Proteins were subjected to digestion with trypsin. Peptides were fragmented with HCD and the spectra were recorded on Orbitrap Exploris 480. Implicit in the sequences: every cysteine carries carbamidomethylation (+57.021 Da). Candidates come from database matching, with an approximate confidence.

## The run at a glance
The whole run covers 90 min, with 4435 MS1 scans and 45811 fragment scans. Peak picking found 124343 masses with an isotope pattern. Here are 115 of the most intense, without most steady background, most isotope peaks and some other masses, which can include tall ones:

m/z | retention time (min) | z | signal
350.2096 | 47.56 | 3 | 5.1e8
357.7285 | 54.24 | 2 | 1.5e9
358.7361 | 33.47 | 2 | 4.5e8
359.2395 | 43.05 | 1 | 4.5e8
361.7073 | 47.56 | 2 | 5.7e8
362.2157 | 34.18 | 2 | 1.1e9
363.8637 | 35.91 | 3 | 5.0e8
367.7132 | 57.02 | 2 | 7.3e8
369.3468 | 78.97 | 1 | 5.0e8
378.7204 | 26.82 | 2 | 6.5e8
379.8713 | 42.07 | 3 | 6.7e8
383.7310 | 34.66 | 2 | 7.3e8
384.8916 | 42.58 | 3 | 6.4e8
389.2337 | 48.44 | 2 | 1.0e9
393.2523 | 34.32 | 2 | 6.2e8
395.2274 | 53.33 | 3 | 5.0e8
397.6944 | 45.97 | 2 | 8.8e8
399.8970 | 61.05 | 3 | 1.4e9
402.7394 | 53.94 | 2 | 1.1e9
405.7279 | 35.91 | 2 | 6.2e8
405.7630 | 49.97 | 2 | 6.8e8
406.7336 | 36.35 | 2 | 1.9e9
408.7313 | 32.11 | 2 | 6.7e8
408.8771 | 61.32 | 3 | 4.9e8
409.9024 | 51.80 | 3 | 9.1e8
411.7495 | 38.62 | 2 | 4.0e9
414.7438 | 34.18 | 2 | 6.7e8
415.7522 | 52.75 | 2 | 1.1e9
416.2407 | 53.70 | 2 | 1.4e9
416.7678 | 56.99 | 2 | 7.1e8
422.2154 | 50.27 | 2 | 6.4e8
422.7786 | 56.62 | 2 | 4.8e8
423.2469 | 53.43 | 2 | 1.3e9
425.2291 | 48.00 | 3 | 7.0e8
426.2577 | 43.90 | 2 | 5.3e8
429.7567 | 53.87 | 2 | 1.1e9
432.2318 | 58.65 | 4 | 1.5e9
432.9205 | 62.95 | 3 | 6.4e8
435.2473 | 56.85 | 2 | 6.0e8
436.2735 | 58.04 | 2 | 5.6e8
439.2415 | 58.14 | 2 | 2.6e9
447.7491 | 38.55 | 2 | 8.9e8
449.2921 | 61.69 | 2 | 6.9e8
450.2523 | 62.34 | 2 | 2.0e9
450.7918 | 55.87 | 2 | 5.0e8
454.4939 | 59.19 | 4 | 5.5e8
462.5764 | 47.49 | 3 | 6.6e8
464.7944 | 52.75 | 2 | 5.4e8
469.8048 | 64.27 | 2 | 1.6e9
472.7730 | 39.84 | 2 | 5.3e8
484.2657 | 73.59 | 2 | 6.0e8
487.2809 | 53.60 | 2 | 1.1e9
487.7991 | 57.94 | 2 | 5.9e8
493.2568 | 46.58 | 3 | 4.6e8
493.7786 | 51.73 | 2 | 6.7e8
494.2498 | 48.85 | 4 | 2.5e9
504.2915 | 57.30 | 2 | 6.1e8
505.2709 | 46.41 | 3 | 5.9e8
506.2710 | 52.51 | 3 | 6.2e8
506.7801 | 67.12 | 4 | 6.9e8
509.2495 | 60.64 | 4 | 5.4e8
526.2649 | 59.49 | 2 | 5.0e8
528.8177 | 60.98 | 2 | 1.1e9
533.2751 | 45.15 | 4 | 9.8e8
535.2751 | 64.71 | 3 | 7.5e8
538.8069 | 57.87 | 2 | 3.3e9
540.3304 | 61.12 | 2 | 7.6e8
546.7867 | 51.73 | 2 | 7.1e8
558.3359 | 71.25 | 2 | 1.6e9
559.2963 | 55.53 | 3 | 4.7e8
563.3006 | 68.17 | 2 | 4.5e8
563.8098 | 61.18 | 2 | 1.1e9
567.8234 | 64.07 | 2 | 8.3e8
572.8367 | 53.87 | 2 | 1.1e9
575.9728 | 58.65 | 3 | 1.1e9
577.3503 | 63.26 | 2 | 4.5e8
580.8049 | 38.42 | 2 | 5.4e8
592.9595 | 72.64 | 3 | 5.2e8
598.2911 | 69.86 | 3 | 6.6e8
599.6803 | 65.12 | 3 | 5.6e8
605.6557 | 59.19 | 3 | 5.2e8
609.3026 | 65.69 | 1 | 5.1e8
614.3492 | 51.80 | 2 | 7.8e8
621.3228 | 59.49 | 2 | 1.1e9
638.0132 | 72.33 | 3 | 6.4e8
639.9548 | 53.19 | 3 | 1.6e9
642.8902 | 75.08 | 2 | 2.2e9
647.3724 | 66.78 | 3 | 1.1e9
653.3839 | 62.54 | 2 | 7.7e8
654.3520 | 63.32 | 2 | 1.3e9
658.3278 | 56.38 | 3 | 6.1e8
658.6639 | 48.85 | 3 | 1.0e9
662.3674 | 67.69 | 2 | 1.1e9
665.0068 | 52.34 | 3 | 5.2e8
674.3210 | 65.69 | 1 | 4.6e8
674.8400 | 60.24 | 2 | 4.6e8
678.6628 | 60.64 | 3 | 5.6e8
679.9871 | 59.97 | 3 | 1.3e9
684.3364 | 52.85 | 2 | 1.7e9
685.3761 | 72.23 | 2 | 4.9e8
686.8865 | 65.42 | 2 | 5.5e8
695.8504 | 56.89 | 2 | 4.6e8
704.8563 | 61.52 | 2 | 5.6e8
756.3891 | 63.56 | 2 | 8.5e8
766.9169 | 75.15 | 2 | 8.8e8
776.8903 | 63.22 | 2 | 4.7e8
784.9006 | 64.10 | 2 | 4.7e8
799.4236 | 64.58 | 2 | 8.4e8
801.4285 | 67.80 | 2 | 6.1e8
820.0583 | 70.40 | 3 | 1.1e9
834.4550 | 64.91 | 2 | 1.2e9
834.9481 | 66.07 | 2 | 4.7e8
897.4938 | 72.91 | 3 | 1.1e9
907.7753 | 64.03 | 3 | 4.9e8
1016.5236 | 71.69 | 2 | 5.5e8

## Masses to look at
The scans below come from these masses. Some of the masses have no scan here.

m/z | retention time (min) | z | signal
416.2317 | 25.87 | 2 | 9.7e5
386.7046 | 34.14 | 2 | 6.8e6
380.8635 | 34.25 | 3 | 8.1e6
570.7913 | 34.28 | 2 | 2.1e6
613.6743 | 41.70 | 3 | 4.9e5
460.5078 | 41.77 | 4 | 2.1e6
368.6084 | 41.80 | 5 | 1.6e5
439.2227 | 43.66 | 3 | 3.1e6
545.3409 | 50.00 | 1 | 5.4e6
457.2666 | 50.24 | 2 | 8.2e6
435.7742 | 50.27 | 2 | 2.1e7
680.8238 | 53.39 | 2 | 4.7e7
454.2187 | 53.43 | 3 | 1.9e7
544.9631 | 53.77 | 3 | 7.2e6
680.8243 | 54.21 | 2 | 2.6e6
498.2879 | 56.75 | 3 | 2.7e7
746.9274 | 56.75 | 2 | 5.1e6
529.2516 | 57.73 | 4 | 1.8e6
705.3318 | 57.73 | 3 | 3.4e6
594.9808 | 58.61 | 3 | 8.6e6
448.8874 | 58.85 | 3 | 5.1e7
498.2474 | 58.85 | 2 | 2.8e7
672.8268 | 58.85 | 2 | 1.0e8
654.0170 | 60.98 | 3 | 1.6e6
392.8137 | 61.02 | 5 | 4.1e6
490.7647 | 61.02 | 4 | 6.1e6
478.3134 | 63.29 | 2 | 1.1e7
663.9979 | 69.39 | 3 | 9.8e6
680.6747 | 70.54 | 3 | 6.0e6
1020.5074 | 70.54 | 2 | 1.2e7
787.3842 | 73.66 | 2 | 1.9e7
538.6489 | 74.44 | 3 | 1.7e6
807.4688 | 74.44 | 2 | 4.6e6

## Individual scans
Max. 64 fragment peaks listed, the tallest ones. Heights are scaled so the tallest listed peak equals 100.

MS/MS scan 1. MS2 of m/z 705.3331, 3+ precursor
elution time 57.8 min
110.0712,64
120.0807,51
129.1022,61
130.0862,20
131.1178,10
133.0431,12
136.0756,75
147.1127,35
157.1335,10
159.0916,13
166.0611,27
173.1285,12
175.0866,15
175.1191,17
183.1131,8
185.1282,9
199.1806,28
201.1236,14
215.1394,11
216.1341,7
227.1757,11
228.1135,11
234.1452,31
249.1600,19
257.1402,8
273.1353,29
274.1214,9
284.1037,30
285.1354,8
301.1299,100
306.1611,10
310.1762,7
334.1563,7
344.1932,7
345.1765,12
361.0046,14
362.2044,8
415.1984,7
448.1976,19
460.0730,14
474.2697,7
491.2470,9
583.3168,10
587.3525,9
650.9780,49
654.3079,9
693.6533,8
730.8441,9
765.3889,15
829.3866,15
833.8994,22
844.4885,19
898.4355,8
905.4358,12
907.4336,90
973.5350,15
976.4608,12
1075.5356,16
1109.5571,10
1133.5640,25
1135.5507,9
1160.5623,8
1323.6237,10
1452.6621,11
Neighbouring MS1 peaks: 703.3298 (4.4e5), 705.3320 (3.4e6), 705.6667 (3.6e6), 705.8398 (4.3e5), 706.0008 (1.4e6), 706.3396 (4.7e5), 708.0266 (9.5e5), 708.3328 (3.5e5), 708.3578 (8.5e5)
Call: YHFNEEELRELYEQSK (prob. 99%)
What each peak is:
Imm-H	110.0712
Imm-F	120.0807
y1-18	129.1022
y1-17	130.0862
Imm-Y	136.0756
y1	147.1127
y2-18	216.1341
y2	234.1452
internal-HF-28	257.1402
a2	273.1353
internal-HF	285.1354
b2	301.1299
y3-18	344.1932
y3-17	345.1765
y3	362.2044
b3	448.1976
y4	491.2470
y9^2	583.3168
y15^3	650.9780
y5	654.3079
b11^2	730.8441
y13^2	833.8994
y14-18^2	898.4355
y14^2	907.4336

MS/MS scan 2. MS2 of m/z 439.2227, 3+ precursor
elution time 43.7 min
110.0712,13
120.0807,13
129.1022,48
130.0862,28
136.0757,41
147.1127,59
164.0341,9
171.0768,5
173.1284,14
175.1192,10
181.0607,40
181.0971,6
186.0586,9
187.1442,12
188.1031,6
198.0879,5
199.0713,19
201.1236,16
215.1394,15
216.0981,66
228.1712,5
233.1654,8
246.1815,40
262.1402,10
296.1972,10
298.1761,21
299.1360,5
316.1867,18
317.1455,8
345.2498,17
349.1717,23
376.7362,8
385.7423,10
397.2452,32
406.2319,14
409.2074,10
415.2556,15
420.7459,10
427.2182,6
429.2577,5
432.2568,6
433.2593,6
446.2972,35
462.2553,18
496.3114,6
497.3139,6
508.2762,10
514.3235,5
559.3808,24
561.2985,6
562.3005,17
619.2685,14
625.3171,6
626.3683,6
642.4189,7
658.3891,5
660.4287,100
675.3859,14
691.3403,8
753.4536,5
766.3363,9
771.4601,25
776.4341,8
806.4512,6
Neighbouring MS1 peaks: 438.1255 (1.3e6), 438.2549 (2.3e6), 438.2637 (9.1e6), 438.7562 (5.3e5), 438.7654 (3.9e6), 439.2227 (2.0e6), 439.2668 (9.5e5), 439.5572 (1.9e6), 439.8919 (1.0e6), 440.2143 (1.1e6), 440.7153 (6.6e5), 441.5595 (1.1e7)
Call: KVGYNEYISDK (prob. 99%)
What each peak is:
y1-18	129.1022
y1-17	130.0862
Imm-Y	136.0757
y1	147.1127
b2	228.1712
y2	262.1402
y3	349.1717
y4	462.2553
b5	562.3005
y5	625.3171
b6	691.3403

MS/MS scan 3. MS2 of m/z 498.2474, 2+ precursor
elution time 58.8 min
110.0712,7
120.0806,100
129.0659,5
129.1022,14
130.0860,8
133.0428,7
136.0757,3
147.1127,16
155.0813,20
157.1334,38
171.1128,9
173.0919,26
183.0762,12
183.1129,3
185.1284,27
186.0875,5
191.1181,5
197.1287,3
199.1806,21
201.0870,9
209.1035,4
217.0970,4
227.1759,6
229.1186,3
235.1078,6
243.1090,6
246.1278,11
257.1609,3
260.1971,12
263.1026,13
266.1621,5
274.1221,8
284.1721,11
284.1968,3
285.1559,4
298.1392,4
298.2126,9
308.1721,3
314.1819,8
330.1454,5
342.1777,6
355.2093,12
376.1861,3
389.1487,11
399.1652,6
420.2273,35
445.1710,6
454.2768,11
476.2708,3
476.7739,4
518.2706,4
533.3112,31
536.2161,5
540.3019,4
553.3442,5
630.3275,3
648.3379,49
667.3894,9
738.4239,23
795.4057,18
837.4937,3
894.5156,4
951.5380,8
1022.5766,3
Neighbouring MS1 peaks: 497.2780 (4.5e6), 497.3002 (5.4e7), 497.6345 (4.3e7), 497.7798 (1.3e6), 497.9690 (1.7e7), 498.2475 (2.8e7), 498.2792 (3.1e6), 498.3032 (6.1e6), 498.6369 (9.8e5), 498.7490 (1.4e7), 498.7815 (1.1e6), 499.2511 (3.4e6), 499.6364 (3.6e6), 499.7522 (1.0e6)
Call: EAFDICLK (prob. 99%)
What each peak is:
Imm-F	120.0806
y1-18	129.1022
y1-17	130.0860
Imm-C(cam)	133.0428
y1	147.1127
a2	173.0919
b2-18	183.0762
b2	201.0870
internal-DI	229.1186
internal-FD-28	235.1078
internal-IC-28	246.1278
y2	260.1971
internal-FD	263.1026
internal-IC	274.1221
b3-18	330.1454
internal-FDI	376.1861
internal-DIC	389.1487
y3	420.2273
b4-18	445.1710
y4	533.3112
internal-FDIC	536.2161
y5-18	630.3275
y5	648.3379
y6	795.4057
Likely co-fragmented peptide: ALIIGAGGVANVVAHK (3+), giving b2 185.1284, y2 284.1721, b3 298.2126, y3 355.2093, y4 454.2768, y5 553.3442, y6 667.3894, y7 738.4239, y8 837.4937, y9 894.5156, y10 951.5380, y11 1022.5766

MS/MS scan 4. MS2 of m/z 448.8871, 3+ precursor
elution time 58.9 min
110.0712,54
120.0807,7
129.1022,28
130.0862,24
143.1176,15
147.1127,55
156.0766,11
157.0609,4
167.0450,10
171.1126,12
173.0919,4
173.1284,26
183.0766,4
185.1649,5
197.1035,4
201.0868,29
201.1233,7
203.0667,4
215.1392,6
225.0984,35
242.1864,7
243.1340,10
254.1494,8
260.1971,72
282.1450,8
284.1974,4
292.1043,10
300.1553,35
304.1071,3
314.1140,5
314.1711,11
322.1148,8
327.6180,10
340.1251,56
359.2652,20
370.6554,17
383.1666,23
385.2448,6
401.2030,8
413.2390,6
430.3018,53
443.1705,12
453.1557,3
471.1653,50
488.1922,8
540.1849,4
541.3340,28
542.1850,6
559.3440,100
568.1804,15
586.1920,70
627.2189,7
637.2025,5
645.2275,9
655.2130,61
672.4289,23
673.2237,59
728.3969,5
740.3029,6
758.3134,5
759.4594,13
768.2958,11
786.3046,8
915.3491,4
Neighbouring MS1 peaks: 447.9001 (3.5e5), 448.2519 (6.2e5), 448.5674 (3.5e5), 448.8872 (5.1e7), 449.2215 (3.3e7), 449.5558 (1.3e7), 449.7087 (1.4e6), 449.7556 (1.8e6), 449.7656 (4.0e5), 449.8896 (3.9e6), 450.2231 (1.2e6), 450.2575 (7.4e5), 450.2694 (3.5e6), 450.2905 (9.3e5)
Call: HSDMDSLEAVLK (prob. 99%)
What each peak is:
Imm-H	110.0712
y1-18	129.1022
y1-17	130.0862
internal-AV-28	143.1176
y1	147.1127
internal-AV	171.1126
internal-EA-28	173.0919
internal-SL-28	173.1284
internal-EA-18	183.0766
a2	197.1035
internal-EA	201.0868
internal-SL	201.1233
internal-SD	203.0667
internal-LE-28	215.1392
b2	225.0984
y2-18	242.1864
internal-LE	243.1340
y2	260.1971
internal-EAV-18	282.1450
internal-AVL	284.1974
internal-EAV	300.1553
internal-LEA	314.1711
b3-18	322.1148
b3	340.1251
y3	359.2652
internal-SLEA	401.2030
internal-LEAV	413.2390
y4	430.3018
a4	443.1705
b4-18	453.1557
b4	471.1653
y5-18	541.3340
y5	559.3440
b5-18	568.1804
b5	586.1920
a6	645.2275
b6-18	655.2130
y6	672.4289
b6	673.2237
a7	758.3134
y7	759.4594
b7-18	768.2958
b7	786.3046
b8	915.3491

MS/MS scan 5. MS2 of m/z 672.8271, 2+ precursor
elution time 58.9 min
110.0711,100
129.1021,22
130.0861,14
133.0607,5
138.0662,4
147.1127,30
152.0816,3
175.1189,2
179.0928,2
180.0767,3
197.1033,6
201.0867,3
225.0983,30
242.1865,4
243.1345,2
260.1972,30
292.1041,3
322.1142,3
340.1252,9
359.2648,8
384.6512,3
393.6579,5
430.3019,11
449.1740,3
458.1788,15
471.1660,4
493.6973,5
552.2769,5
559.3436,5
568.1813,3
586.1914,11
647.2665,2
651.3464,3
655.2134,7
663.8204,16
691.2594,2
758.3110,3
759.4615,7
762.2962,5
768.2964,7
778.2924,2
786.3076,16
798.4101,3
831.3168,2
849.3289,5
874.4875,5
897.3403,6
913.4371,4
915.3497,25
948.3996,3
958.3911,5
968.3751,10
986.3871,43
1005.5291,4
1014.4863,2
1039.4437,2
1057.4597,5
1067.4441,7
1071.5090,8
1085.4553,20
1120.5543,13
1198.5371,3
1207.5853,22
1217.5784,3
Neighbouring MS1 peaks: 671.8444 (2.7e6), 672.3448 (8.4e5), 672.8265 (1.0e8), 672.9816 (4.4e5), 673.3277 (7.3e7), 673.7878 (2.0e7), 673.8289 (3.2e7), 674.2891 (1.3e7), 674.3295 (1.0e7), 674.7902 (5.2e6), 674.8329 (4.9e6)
The same neutral mass as scan 4, at another charge and at about the same time. The peaks in common include scan 4's b7, b8, y1, y2, y3, y4, y5 and y7.
Call: HSDMDSLEAVLK (prob. 99%)
What each peak is:
Imm-H	110.0711
y1-18	129.1021
y1-17	130.0861
y1	147.1127
a2	197.1033
internal-EA	201.0867
b2	225.0983
y2-18	242.1865
internal-LE	243.1345
y2	260.1972
b3-18	322.1142
b3	340.1252
y3	359.2648
b7-18^2	384.6512
b7^2	393.6579
y4	430.3019
b8-18^2	449.1740
b8^2	458.1788
b4	471.1660
b9^2	493.6973
y5	559.3436
b5-18	568.1813
b5	586.1914
b6-18	655.2134
p-18^2	663.8204
a7	758.3110
y7	759.4615
b7-18	768.2964
b7	786.3076
y8	874.4875
b8-18	897.3403
b8	915.3497
a9	958.3911
b9-18	968.3751
b9	986.3871
y9	1005.5291
a10	1057.4597
b10-18	1067.4441
b10	1085.4553
y10	1120.5543
b11	1198.5371
y11	1207.5853
Likely co-fragmented peptide: DCGTDFVFTER (2+), giving y1 175.1189, y4 552.2769, y5 651.3464, y6 798.4101, y7 913.4371, y8 1014.4863, y9 1071.5090

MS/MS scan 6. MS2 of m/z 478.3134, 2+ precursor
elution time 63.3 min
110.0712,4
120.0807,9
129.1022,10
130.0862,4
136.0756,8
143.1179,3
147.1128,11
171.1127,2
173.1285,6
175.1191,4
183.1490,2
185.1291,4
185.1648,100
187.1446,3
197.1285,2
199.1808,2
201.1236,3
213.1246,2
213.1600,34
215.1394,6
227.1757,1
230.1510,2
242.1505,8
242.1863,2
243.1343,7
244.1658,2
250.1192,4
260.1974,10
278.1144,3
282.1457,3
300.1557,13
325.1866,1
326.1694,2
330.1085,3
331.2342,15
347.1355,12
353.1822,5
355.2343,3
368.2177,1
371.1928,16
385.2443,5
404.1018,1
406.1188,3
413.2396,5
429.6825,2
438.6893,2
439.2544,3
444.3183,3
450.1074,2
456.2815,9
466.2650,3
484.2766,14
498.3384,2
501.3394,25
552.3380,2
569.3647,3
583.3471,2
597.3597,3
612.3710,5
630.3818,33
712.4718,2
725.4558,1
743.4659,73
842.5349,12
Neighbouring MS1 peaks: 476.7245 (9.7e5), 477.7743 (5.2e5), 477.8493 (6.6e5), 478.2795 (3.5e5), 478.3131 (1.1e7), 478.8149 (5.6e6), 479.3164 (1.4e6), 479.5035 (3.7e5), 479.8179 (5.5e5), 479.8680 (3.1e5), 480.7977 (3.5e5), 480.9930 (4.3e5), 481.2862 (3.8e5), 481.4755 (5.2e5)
Call: LVIEGLALK (prob. 99%)
What each peak is:
y1-18	129.1022
y1-17	130.0862
internal-GL-28	143.1179
y1	147.1128
internal-GL	171.1127
internal-LA	185.1291
a2	185.1648
b2	213.1600
internal-IE-28	215.1394
internal-GLA	242.1505
y2-18	242.1863
internal-IE	243.1343
y2	260.1974
internal-IEG-18	282.1457
internal-IEG	300.1557
y3	331.2342
internal-GLAL	355.2343
internal-EGLA	371.1928
internal-IEGL	413.2396
y4	444.3183
y5	501.3394
y6-18	612.3710
y6	630.3818
y7-18	725.4558
y7	743.4659
y8	842.5349

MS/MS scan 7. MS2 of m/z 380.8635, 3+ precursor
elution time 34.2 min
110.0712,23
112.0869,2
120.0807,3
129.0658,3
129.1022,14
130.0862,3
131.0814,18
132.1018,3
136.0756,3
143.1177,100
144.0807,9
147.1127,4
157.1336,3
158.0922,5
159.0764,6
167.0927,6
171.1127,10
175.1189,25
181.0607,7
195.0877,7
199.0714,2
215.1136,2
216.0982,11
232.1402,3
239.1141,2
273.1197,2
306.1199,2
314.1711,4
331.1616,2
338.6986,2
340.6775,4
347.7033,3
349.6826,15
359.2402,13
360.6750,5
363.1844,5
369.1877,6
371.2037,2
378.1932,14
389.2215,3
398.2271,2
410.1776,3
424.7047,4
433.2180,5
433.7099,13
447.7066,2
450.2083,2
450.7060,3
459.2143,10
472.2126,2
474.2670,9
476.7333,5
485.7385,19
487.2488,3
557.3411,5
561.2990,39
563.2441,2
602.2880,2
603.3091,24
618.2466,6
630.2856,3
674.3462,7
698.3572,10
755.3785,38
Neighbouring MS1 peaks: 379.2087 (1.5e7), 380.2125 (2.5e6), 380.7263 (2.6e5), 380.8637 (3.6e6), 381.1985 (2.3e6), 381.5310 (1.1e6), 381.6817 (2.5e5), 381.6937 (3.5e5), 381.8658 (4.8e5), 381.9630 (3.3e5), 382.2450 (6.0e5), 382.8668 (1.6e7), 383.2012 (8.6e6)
Call: GISQGHSDALR (prob. 99%)
What each peak is:
Imm-H	110.0712
Imm-R-17	112.0869
a2	143.1177
y1-17	158.0922
internal-GH-28	167.0927
b2	171.1127
y1	175.1189
internal-GH	195.0877
internal-SQ	216.0982
internal-SQG	273.1197
y6-18^2	340.6775
y6^2	349.6826
y3	359.2402
y7-18^2	369.1877
y7^2	378.1932
internal-SQGH	410.1776
y8-18^2	433.2180
y8-17^2	433.7099
y4	474.2670
y9-18^2	476.7333
y9^2	485.7385
y5	561.2990
y6	698.3572
y7	755.3785

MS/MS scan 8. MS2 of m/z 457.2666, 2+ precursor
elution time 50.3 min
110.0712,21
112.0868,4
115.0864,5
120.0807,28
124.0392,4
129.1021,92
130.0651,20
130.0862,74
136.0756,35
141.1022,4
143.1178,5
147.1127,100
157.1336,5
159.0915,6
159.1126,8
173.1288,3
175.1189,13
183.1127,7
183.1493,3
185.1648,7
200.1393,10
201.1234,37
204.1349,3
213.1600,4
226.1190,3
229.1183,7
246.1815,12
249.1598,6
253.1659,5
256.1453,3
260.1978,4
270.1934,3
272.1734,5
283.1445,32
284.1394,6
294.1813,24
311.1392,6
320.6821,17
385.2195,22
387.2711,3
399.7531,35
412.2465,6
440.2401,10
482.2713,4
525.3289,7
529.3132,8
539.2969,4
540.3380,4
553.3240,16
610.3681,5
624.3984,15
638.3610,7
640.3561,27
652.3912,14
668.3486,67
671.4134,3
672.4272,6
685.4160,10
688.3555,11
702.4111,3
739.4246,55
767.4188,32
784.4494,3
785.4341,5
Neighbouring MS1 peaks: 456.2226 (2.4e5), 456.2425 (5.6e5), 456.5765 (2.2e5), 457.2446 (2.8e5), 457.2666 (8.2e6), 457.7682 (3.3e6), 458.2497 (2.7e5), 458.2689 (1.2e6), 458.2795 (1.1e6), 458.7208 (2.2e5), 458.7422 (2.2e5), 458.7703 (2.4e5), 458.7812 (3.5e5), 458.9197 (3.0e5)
Call: DIRPWVK (prob. 99%)
What each peak is:
Imm-R-17	112.0868
y1-18	129.1021
y1-17	130.0862
y1	147.1127
Imm-W	159.0915
a2	201.1234
b2	229.1183
y2	246.1815
internal-PW-28	256.1453
internal-IR	270.1934
internal-PW	284.1394
b3	385.2195
y6^2	399.7531
internal-RPW	440.2401
b4	482.2713
y4	529.3132
internal-IRPW	553.3240
a5	640.3561
b5	668.3486
y5	685.4160
a6	739.4246
b6	767.4188

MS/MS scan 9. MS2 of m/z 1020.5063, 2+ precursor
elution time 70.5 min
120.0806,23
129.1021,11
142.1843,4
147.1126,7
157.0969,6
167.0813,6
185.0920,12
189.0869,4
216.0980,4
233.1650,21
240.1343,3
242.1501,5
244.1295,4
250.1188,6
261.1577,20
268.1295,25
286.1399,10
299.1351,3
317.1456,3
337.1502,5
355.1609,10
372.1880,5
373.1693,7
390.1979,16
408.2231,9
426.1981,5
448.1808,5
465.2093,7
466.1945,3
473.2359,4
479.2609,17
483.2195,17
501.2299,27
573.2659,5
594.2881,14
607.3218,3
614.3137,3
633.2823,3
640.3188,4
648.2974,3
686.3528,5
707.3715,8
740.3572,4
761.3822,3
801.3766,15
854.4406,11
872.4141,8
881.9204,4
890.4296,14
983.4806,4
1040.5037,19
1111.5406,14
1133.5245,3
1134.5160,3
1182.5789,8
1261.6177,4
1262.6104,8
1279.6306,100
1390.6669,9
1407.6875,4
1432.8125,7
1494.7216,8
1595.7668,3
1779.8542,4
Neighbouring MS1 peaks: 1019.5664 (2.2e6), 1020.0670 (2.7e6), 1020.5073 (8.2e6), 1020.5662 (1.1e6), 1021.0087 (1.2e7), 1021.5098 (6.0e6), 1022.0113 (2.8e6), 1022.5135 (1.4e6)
Call: LFPSTSQPAAGEFLDAFNK (prob. 99%)
What each peak is:
Imm-F	120.0806
y1-18	129.1021
y1	147.1126
internal-PS-28	157.0969
internal-PS-18	167.0813
internal-PS	185.0920
internal-ST	189.0869
internal-SQ	216.0980
a2	233.1650
internal-PAA	240.1343
y2-17	244.1295
b2	261.1577
internal-PST-18	268.1295
internal-PST	286.1399
internal-TSQ-18	299.1351
internal-TSQ	317.1456
internal-PSTS	373.1693
y3	408.2231
internal-PAAGE	426.1981
internal-DAFN	448.1808
y4	479.2609
internal-PSTSQ	501.2299
internal-PAAGEF	573.2659
y5	594.2881
y12^2	640.3188
y6	707.3715
b7	761.3822
y7	854.4406
y17-17^2	881.9204
y17^2	890.4296
y8	983.4806
y9	1040.5037
y10	1111.5406
y11	1182.5789
y12-18	1261.6177
y12-17	1262.6104
y12	1279.6306
y13-17	1390.6669
y13	1407.6875
y14	1494.7216
y15	1595.7668
b17	1779.8542

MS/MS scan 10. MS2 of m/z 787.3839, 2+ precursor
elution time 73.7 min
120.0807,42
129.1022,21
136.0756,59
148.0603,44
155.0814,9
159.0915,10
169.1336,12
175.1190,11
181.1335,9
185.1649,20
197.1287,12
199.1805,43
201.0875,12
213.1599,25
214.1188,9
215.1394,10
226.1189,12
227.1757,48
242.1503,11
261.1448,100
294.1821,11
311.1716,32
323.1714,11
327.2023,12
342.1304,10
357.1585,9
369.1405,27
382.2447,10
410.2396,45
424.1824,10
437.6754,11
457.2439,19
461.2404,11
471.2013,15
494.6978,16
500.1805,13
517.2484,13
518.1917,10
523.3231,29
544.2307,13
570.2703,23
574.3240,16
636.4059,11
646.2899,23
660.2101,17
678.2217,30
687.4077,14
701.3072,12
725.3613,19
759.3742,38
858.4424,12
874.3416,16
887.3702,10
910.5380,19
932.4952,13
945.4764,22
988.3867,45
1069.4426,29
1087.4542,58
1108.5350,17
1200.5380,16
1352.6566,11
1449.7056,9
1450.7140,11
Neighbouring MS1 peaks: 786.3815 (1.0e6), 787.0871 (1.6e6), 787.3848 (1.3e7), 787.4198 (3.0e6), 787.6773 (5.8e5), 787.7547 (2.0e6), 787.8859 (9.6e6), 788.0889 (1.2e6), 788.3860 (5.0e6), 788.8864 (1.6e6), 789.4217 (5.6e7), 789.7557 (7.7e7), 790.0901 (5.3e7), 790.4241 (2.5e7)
Call: EAADMCPVNVIILE (prob. 99%)
What each peak is:
y1	148.0603
b2	201.0875
y2	261.1448
internal-PVN	311.1716
internal-NVI	327.2023
internal-CPV	357.1585
b4-18	369.1405
internal-PVNV	410.2396
internal-CPVN	471.2013
b5-18	500.1805
b5	518.1917
internal-PVNVI	523.3231
internal-PVNVII	636.4059
b6-18	660.2101
b6	678.2217
b8	874.3416
b9	988.3867
b10-18	1069.4426
b10	1087.4542
b11	1200.5380

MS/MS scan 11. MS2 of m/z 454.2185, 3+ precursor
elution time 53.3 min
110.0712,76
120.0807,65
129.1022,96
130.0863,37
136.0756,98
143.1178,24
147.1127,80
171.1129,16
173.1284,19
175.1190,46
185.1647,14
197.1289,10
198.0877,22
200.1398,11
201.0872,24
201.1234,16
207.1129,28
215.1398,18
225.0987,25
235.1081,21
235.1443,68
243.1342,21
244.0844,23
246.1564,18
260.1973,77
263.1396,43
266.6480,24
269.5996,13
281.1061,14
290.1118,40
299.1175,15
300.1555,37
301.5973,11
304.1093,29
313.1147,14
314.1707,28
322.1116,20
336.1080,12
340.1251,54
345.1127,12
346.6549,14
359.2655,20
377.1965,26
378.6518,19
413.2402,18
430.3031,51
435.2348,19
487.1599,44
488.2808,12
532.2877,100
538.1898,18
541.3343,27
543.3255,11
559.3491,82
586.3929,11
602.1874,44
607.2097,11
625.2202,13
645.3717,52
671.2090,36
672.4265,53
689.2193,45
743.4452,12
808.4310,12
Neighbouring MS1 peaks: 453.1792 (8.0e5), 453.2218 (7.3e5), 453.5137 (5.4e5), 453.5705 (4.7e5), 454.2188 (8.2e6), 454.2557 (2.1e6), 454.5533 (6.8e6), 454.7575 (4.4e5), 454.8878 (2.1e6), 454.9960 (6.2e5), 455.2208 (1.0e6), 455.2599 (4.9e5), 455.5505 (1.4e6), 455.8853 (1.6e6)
Compared with scan 5, this peptide measures about 15.99 Da heavier. Recurring here: that scan's b2, b3, y1, y2, y3, y4 and y5. Shifted by that mass: scan 5's b4 to 487.1599, b5 to 602.1874.
Call: HSDM[Oxidation]DSLEAVLK (prob. 99%)
What each peak is:
Imm-H	110.0712
y1-18	129.1022
y1-17	130.0863
internal-AV-28	143.1178
y1	147.1127
internal-AV	171.1129
internal-SL-28	173.1284
internal-EA	201.0872
internal-SL	201.1234
internal-LE-28	215.1398
b2	225.0987
internal-LE	243.1342
b4^2	244.0844
y2	260.1973
internal-EAV	300.1555
b5^2	301.5973
internal-LEA	314.1707
b3-18	322.1116
b6-18^2	336.1080
b3	340.1251
b6^2	345.1127
y3	359.2655
internal-LEAV	413.2402
y4	430.3031
b4	487.1599
b5-64	538.1898
y5-18	541.3343
y5	559.3491
b5	602.1874
b6-64	625.2202
b6-18	671.2090
y6	672.4265
b6	689.2193

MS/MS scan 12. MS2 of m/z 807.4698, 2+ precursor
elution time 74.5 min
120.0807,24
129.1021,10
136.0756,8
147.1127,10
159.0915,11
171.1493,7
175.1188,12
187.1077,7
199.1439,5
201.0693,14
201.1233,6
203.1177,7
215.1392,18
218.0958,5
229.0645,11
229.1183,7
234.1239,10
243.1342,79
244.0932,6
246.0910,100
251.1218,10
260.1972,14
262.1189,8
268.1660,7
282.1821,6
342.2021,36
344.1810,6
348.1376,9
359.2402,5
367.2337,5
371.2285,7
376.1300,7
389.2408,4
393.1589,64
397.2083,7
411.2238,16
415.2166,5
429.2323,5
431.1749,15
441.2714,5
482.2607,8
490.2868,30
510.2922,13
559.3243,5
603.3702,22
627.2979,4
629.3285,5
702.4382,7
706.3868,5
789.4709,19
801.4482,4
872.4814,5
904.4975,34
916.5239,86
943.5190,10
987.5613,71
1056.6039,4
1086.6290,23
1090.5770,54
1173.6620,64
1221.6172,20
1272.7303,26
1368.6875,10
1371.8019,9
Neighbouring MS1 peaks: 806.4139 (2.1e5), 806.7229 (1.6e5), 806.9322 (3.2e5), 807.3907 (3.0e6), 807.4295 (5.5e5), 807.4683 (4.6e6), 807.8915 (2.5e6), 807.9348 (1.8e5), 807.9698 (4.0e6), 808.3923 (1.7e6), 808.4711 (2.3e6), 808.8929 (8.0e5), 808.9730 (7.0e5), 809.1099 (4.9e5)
Call: IEVVSVAPLFAEAIR (prob. 99%)
What each peak is:
Imm-F	120.0807
internal-VV-28	171.1493
y1	175.1188
internal-VS	187.1077
internal-VV	199.1439
internal-EV-28	201.1233
a2	215.1392
internal-EV	229.1183
b2	243.1342
internal-VAP	268.1660
internal-APL	282.1821
b3	342.2021
y3	359.2402
internal-EVVS	415.2166
b4	441.2714
b5-18	510.2922
y5	559.3243
internal-PLFAEA	629.3285
y6	706.3868
y8	916.5239
y9	987.5613
y10	1086.6290
y11	1173.6620
y12	1272.7303
y13	1371.8019
Likely co-fragmented peptide: MNFMWDSVITELK (2+), giving y1 147.1127, b2 246.0910, y2 260.1972, y3 389.2408, b3 393.1589, y4 490.2868, y5 603.3702, y6 702.4382, y7 789.4709, y8 904.4975, y9 1090.5770, y10 1221.6172, y11 1368.6875

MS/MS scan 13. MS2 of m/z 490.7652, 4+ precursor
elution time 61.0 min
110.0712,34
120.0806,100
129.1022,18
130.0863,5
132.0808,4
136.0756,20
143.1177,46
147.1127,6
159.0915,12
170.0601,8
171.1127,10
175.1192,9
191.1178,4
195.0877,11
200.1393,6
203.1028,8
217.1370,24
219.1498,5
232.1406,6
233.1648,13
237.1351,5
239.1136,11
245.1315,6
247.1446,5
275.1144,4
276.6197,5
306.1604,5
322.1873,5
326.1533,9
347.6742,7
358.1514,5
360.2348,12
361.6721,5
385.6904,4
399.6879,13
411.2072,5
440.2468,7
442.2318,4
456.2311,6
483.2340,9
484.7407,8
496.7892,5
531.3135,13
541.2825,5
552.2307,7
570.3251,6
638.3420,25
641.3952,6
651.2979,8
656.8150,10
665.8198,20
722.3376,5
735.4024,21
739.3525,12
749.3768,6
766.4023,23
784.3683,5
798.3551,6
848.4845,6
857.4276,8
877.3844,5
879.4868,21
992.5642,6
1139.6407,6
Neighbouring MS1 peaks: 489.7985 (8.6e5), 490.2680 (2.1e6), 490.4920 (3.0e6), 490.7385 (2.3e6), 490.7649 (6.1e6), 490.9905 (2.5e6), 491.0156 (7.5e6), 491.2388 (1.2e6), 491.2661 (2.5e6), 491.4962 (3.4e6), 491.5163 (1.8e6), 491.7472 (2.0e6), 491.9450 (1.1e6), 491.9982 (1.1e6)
Call: AVGHGYHVFILQFMKGR (prob. 99%)
What each peak is:
Imm-H	110.0712
Imm-F	120.0806
Imm-Y	136.0756
a2	143.1177
b2	171.1127
y1	175.1192
internal-GH	195.0877
a3	200.1393
internal-VF-28	219.1498
y2	232.1406
internal-HV	237.1351
internal-VF	247.1446
internal-HGY	358.1514
y3	360.2348
b7^2	361.6721
b8^2	411.2072
y7^2	440.2468
b9^2	484.7407
y8^2	496.7892
b10^2	541.2825
y9^2	570.3251
y5	638.3420
b7	722.3376
y6-17	749.3768
y6	766.4023
y7	879.4868
y8	992.5642
y9	1139.6407

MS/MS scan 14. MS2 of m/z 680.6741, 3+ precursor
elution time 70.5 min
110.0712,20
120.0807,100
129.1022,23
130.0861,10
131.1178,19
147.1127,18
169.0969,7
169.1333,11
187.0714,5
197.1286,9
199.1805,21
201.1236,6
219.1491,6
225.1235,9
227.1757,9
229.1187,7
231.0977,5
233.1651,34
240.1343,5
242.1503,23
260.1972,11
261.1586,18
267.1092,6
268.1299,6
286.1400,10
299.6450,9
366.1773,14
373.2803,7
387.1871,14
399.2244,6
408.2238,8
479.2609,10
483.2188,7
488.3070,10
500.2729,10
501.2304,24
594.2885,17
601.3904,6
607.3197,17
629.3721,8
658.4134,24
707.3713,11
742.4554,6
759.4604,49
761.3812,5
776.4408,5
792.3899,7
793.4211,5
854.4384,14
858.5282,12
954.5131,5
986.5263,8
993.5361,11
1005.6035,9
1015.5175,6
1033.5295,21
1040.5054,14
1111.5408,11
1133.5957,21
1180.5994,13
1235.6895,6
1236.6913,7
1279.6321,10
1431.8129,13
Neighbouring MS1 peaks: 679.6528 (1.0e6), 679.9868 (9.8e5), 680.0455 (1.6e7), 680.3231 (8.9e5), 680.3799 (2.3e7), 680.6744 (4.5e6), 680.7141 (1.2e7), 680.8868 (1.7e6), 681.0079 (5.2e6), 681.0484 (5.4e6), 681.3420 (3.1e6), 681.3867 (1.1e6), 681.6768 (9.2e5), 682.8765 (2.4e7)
Same neutral mass as scan 9, at another charge and at about the same time. Shared peaks include scan 9's y3, y4, y5, y6, y7, y9, y10 and y12.
Call: LFPSTSQPAAGEFLDAFNK (prob. 99%)
What each peak is:
Imm-F	120.0807
y1-18	129.1022
y1-17	130.0861
y1	147.1127
a2	233.1651
y4^2	240.1343
b2	261.1586
internal-PST-18	268.1299
internal-PST	286.1400
y3	408.2238
y4	479.2609
internal-PSTSQ	501.2304
y5	594.2885
y6	707.3713
b7	761.3812
y7	854.4384
y9	1040.5054
y10	1111.5408
y12	1279.6321

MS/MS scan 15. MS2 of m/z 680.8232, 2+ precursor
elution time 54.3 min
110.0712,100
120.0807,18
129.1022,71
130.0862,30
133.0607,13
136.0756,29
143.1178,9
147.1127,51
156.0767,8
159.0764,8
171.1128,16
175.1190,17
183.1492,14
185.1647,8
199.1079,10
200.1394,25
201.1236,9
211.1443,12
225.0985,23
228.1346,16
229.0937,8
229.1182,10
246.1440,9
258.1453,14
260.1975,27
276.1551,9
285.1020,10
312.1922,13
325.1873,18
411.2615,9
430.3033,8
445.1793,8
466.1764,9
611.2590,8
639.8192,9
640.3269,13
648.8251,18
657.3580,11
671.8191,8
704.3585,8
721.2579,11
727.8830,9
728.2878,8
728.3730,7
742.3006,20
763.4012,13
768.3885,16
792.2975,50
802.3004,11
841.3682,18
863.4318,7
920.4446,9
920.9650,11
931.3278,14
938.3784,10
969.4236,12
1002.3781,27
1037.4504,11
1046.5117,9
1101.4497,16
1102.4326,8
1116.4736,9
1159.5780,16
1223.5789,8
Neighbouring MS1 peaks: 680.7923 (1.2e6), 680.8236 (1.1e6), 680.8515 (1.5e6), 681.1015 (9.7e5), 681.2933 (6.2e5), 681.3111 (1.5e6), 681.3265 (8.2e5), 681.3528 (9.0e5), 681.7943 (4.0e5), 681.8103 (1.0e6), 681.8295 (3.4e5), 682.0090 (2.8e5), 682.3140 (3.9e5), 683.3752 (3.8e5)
The same neutral mass as scan 11, at another charge. The peaks in common include scan 11's b2, y1, y2 and y4.
Call: HSDM[Oxidation]DSLEAVLK (prob. 99%)
What each peak is:
Imm-H	110.0712
y1-18	129.1022
y1-17	130.0862
y1	147.1127
b2	225.0985
y2	260.1975
y4	430.3033
b8^2	466.1764
p-64^2	648.8251
p-18^2	671.8191
b7	802.3004
b9-64	938.3784
b9	1002.3781
b10-64	1037.4504
b10	1101.4497
y11-64	1159.5780
y11	1223.5789

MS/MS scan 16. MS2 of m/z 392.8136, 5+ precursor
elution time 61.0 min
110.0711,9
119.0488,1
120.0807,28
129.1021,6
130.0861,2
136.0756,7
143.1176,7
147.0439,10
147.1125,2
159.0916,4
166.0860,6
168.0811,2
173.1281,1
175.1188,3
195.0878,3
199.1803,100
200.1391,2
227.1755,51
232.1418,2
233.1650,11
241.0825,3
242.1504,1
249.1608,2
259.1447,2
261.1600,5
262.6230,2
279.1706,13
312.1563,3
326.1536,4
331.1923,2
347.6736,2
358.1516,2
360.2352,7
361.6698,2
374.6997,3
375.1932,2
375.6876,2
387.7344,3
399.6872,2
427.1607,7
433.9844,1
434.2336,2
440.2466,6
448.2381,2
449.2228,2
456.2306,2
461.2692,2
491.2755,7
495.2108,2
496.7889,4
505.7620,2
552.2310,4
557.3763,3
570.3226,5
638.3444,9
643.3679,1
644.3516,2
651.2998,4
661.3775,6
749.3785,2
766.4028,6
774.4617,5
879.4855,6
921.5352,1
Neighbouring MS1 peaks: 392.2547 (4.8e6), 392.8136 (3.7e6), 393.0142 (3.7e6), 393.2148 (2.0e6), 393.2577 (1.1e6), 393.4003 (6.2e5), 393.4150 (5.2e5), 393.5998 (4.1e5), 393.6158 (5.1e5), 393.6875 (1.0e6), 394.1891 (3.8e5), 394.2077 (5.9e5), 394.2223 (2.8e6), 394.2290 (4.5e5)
The same neutral mass as scan 13, at another charge and at about the same time. Shared peaks include that scan's y2, y3, y5, y6, y7, y7^2, y8^2 and y9^2.
Call: AVGHGYHVFILQFMKGR (prob. 99%)
What each peak is:
Imm-H	110.0711
Imm-F	120.0807
Imm-Y	136.0756
a2	143.1176
y1	175.1188
a3	200.1391
y2	232.1418
internal-HGY	358.1516
y3	360.2352
b7^2	361.6698
y6-17^2	375.1932
y7^2	440.2466
y4	491.2755
internal-HGYH	495.2108
y8^2	496.7889
y9^2	570.3226
y5	638.3444
y6-17	749.3785
y6	766.4028
y7	879.4855

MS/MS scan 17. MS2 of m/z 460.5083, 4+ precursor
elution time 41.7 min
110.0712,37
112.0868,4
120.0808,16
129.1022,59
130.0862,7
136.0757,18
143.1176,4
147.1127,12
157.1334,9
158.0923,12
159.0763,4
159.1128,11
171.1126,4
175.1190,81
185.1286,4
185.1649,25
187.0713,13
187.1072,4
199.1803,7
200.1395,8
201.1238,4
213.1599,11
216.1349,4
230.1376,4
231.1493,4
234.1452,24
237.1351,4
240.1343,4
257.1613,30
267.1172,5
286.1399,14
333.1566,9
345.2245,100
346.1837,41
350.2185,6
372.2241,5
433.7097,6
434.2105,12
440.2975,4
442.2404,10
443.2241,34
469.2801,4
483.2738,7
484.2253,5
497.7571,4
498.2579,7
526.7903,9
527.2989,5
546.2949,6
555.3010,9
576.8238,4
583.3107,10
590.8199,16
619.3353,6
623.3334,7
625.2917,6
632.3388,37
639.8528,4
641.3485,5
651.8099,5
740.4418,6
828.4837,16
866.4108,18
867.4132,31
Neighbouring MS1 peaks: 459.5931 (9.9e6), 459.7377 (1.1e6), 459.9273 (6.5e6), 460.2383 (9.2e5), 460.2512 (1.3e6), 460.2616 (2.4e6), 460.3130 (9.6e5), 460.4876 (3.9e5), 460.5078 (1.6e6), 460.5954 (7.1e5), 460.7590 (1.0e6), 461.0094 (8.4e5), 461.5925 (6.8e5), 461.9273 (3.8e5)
Call: ALVRPPGHHSGATVLGNR (prob. 99%)
What each peak is:
Imm-H	110.0712
Imm-R-17	112.0868
a2	157.1334
y1-17	158.0923
y1	175.1190
b2	185.1286
y4^2	230.1376
y3	346.1837
b4	440.2975
y4-17	442.2404
b9^2	483.2738
y10-17^2	497.7571
b10^2	526.7903
b11-18^2	546.2949
b11^2	555.3010
b12^2	590.8199
b13-18^2	632.3388
b13^2	641.3485
b8	828.4837

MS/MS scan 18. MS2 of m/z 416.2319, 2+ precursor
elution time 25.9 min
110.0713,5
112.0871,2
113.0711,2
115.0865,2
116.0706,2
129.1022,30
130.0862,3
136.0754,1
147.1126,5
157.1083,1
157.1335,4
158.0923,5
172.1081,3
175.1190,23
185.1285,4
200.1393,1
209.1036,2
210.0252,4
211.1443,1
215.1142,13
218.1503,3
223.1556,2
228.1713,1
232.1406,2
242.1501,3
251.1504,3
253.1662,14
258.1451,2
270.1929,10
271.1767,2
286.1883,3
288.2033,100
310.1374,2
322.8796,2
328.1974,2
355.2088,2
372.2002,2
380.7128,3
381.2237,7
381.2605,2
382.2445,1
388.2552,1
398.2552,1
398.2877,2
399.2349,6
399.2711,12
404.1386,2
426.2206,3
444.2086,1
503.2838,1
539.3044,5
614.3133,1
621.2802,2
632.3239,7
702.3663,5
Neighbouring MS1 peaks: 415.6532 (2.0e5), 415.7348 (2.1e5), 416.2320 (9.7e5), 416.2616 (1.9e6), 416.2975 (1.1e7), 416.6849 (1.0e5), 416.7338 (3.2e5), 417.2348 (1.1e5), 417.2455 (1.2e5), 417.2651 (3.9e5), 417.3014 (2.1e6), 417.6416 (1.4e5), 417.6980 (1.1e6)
Call: KAEDIAGK (prob. 80%)
What each peak is:
y1-18	129.1022
y1-17	130.0862
y1	147.1126
b2	200.1393
y3-17	258.1451
y4	388.2552
b4	444.2086
y5	503.2838
y6-18	614.3133
y6	632.3239

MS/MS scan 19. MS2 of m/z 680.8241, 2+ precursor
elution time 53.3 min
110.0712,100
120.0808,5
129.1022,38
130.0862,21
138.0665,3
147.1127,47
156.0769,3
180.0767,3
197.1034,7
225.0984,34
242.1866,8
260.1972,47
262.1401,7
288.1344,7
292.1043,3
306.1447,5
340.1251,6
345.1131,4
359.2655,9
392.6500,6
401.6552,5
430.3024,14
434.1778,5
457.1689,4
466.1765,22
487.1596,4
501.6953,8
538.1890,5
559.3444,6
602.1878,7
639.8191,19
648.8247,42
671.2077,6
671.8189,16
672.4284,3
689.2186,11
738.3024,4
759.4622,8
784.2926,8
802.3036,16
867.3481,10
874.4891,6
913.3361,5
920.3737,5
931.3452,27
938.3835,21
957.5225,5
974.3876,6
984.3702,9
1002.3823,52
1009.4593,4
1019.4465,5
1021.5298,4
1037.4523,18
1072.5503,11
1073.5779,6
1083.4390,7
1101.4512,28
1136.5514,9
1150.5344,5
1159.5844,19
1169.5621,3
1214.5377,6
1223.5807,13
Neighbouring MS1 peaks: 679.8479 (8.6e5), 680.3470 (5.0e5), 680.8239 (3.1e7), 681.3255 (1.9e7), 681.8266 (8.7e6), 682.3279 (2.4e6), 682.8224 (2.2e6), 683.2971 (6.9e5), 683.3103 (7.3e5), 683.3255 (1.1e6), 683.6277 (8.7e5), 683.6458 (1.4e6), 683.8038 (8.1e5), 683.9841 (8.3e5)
Same neutral mass as scan 11, in a different charge state and at about the same time. Shared peaks include that scan's b6, b6^2, y1, y2, y3, y4, y5 and y6.
Call: HSDM[Oxidation]DSLEAVLK (prob. 99%)
What each peak is:
Imm-H	110.0712
y1-18	129.1022
y1-17	130.0862
y1	147.1127
a2	197.1034
b2	225.0984
y2-18	242.1866
y2	260.1972
b3	340.1251
b6^2	345.1131
y3	359.2655
b7-18^2	392.6500
b7^2	401.6552
y4	430.3024
b8-18^2	457.1689
b8^2	466.1765
b4	487.1596
b9^2	501.6953
b5-64	538.1890
y5	559.3444
b5	602.1878
p-64^2	648.8247
b6-18	671.2077
p-18^2	671.8189
y6	672.4284
b6	689.2186
b7-64	738.3024
y7	759.4622
b7-18	784.2926
b7	802.3036
b8-64	867.3481
y8	874.4891
b8-18	913.3361
b8	931.3452
b9-64	938.3835
y9-64	957.5225
a9	974.3876
b9-18	984.3702
b9	1002.3823
y9	1021.5298
b10-64	1037.4523
y10-64	1072.5503
b10-18	1083.4390
b10	1101.4512
y10	1136.5514
b11-64	1150.5344
y11-64	1159.5844
b11	1214.5377
y11	1223.5807

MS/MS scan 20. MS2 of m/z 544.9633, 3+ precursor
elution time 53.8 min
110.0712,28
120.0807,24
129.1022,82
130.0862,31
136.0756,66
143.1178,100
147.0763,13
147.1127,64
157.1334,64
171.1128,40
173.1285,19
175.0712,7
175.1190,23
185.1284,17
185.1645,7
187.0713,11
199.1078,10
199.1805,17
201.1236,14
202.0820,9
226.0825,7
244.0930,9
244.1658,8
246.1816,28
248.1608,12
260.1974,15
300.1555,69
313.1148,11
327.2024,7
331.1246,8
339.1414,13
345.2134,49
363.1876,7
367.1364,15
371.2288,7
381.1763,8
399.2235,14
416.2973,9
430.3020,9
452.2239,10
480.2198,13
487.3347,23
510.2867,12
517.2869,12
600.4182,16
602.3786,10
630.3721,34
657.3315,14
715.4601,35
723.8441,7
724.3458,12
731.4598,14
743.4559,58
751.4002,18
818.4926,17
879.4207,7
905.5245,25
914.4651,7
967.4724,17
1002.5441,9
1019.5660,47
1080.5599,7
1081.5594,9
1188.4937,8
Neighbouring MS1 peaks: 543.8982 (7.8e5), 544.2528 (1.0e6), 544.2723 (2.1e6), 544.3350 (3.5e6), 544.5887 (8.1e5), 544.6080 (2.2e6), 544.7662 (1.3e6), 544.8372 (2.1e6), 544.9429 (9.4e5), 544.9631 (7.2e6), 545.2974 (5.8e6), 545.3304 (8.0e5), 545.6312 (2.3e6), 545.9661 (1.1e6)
Call: AVQ[Deamidated]NSINSSMIALKR (prob. 50%); or AVQN[Deamidated]SINSSMIALKR (prob. 40%)
What each peak is (best match):
a2	143.1178
b2	171.1128
y1	175.1190
b3	300.1555
internal-Q[Deamidated]NS-18	313.1148
internal-Q[Deamidated]NS	331.1246
y3	416.2973
y4	487.3347
y9^2	510.2867
y5	600.4182
y6	731.4598
y7	818.4926
y8	905.5245
y9-17	1002.5441
y9	1019.5660

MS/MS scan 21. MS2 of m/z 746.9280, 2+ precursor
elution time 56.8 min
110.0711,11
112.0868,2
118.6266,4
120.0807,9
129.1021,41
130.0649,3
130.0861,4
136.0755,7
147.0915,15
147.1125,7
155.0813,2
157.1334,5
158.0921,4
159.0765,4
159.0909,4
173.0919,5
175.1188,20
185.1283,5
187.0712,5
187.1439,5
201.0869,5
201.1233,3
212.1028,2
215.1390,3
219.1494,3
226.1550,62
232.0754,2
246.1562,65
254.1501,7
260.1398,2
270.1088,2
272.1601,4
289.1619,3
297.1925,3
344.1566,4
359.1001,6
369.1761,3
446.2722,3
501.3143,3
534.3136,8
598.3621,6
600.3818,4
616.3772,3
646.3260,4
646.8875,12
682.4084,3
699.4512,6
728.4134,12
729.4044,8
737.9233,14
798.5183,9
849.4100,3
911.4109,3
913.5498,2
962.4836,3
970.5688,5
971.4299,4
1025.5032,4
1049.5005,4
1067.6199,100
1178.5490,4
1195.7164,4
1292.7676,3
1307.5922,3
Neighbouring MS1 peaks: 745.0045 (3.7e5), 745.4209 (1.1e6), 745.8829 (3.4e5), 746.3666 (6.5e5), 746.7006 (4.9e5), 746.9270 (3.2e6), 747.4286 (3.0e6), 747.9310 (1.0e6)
Call: EAPKPGDVVVLVGGR (prob. 99%)
What each peak is:
Imm-R-17	112.0868
y1-17	158.0921
a2	173.0919
y1	175.1188
b2	201.0869
internal-PGD	270.1088
y3	289.1619
internal-APK	297.1925
internal-PGDV	369.1761
y5	501.3143
y11^2	534.3136
y12^2	598.3621
y6	600.3818
y13^2	646.8875
y14^2	682.4084
y7	699.4512
p-18^2	737.9233
y8	798.5183
y9	913.5498
y10	970.5688
y11	1067.6199
y12	1195.7164
y13	1292.7676

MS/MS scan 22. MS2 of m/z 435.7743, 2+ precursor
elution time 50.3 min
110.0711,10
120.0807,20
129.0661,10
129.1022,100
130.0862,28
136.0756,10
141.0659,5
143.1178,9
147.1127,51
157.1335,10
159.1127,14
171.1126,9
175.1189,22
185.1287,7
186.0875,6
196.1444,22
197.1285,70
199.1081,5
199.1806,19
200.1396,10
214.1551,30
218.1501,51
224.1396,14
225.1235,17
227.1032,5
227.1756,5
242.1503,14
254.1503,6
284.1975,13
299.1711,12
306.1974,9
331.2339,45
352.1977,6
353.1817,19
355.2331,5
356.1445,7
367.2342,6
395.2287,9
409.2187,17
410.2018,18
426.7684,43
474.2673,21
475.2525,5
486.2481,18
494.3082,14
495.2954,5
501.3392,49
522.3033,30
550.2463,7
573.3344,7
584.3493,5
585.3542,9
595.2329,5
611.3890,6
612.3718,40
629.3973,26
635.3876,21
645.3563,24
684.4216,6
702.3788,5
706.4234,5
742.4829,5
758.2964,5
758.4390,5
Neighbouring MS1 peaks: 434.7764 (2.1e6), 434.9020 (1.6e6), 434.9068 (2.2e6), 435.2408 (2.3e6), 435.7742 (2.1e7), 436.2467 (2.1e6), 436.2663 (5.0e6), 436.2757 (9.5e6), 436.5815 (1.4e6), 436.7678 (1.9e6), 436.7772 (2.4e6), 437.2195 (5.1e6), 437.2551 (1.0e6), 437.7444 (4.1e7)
Call: QLQGILAK (prob. 99%)
What each peak is:
y1-18	129.1022
y1-17	130.0862
internal-GI-28	143.1178
y1	147.1127
internal-LA-28	157.1335
internal-GI	171.1126
internal-LA	185.1287
internal-QG	186.0875
internal-IL-28	199.1806
y2-18	200.1396
a2	214.1551
y2	218.1501
b2-18	224.1396
b2-17	225.1235
internal-IL	227.1756
b2	242.1503
internal-GIL	284.1975
internal-LQG	299.1711
y3	331.2339
b3-18	352.1977
b3-17	353.1817
internal-GILA	355.2331
b4-18	409.2187
b4-17	410.2018
p-18^2	426.7684
y5	501.3392
b5-18	522.3033
y6-17	612.3718
y6	629.3973
b6-18	635.3876
b7-18	706.4234
y7	742.4829

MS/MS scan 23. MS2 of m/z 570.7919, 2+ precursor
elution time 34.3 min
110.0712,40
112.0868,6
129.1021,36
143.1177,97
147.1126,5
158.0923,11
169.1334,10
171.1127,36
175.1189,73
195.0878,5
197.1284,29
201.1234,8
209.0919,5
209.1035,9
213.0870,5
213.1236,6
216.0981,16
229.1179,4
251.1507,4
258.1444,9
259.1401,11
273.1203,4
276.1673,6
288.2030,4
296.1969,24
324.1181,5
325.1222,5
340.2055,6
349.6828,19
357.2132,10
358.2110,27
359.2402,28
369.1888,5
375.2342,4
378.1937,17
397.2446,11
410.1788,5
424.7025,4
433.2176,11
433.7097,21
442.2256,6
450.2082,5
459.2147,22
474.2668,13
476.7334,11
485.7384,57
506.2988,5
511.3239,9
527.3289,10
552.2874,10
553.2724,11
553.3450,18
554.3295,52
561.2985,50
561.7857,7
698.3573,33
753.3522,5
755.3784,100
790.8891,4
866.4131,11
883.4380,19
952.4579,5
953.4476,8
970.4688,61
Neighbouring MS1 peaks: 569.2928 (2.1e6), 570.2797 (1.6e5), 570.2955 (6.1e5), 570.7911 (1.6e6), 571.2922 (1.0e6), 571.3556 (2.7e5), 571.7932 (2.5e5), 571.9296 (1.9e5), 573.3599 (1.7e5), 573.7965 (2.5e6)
The same neutral mass as scan 7, in a different charge state and at about the same time. The peaks in common include scan 7's y3, y4, y5, y6, y6^2, y7, y7^2 and y9^2.
Call: GISQGHSDALR (prob. 99%)
What each peak is:
Imm-H	110.0712
Imm-R-17	112.0868
a2	143.1177
y1-17	158.0923
b2	171.1127
y1	175.1189
internal-GH	195.0878
internal-IS	201.1234
internal-SQ	216.0981
b3	258.1444
internal-SQG	273.1203
y2	288.2030
y6^2	349.6828
y3	359.2402
y7-18^2	369.1888
y7^2	378.1937
internal-SQGH	410.1788
y8-18^2	433.2176
y8-17^2	433.7097
y8^2	442.2256
y4	474.2668
y9-18^2	476.7334
y9^2	485.7384
y5	561.2985
p-18^2	561.7857
y6	698.3573
y7	755.3784
y8-17	866.4131
y8	883.4380
y9-18	952.4579
y9-17	953.4476
y9	970.4688

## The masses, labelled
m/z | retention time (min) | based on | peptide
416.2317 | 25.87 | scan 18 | KAEDIAGK (uncertain)
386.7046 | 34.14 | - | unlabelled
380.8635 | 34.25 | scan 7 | GISQGHSDALR
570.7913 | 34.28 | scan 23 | GISQGHSDALR
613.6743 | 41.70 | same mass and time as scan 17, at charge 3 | ALVRPPGHHSGATVLGNR
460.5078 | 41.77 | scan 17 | ALVRPPGHHSGATVLGNR
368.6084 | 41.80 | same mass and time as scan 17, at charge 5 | ALVRPPGHHSGATVLGNR
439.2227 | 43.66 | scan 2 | KVGYNEYISDK
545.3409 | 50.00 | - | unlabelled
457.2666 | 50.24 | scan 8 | DIRPWVK
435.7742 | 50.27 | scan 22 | QLQGILAK
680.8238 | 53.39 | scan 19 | HSDM[Oxidation]DSLEAVLK
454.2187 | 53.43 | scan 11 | HSDM[Oxidation]DSLEAVLK
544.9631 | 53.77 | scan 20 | AVQ[Deamidated]NSINSSMIALKR (uncertain)
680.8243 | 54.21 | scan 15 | HSDM[Oxidation]DSLEAVLK
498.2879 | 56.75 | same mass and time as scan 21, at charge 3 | EAPKPGDVVVLVGGR
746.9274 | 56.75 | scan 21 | EAPKPGDVVVLVGGR
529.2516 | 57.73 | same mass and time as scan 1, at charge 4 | YHFNEEELRELYEQSK
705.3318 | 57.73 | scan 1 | YHFNEEELRELYEQSK
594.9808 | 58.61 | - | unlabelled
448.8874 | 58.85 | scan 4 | HSDMDSLEAVLK
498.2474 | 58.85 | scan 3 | EAFDICLK
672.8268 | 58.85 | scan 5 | HSDMDSLEAVLK
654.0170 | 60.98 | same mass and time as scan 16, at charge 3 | AVGHGYHVFILQFMKGR
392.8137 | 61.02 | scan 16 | AVGHGYHVFILQFMKGR
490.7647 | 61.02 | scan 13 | AVGHGYHVFILQFMKGR
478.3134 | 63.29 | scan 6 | LVIEGLALK
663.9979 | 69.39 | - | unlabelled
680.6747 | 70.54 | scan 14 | LFPSTSQPAAGEFLDAFNK
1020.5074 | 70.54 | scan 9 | LFPSTSQPAAGEFLDAFNK
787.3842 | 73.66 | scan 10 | EAADMCPVNVIILE
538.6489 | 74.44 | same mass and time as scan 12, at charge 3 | IEVVSVAPLFAEAIR
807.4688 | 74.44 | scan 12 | IEVVSVAPLFAEAIR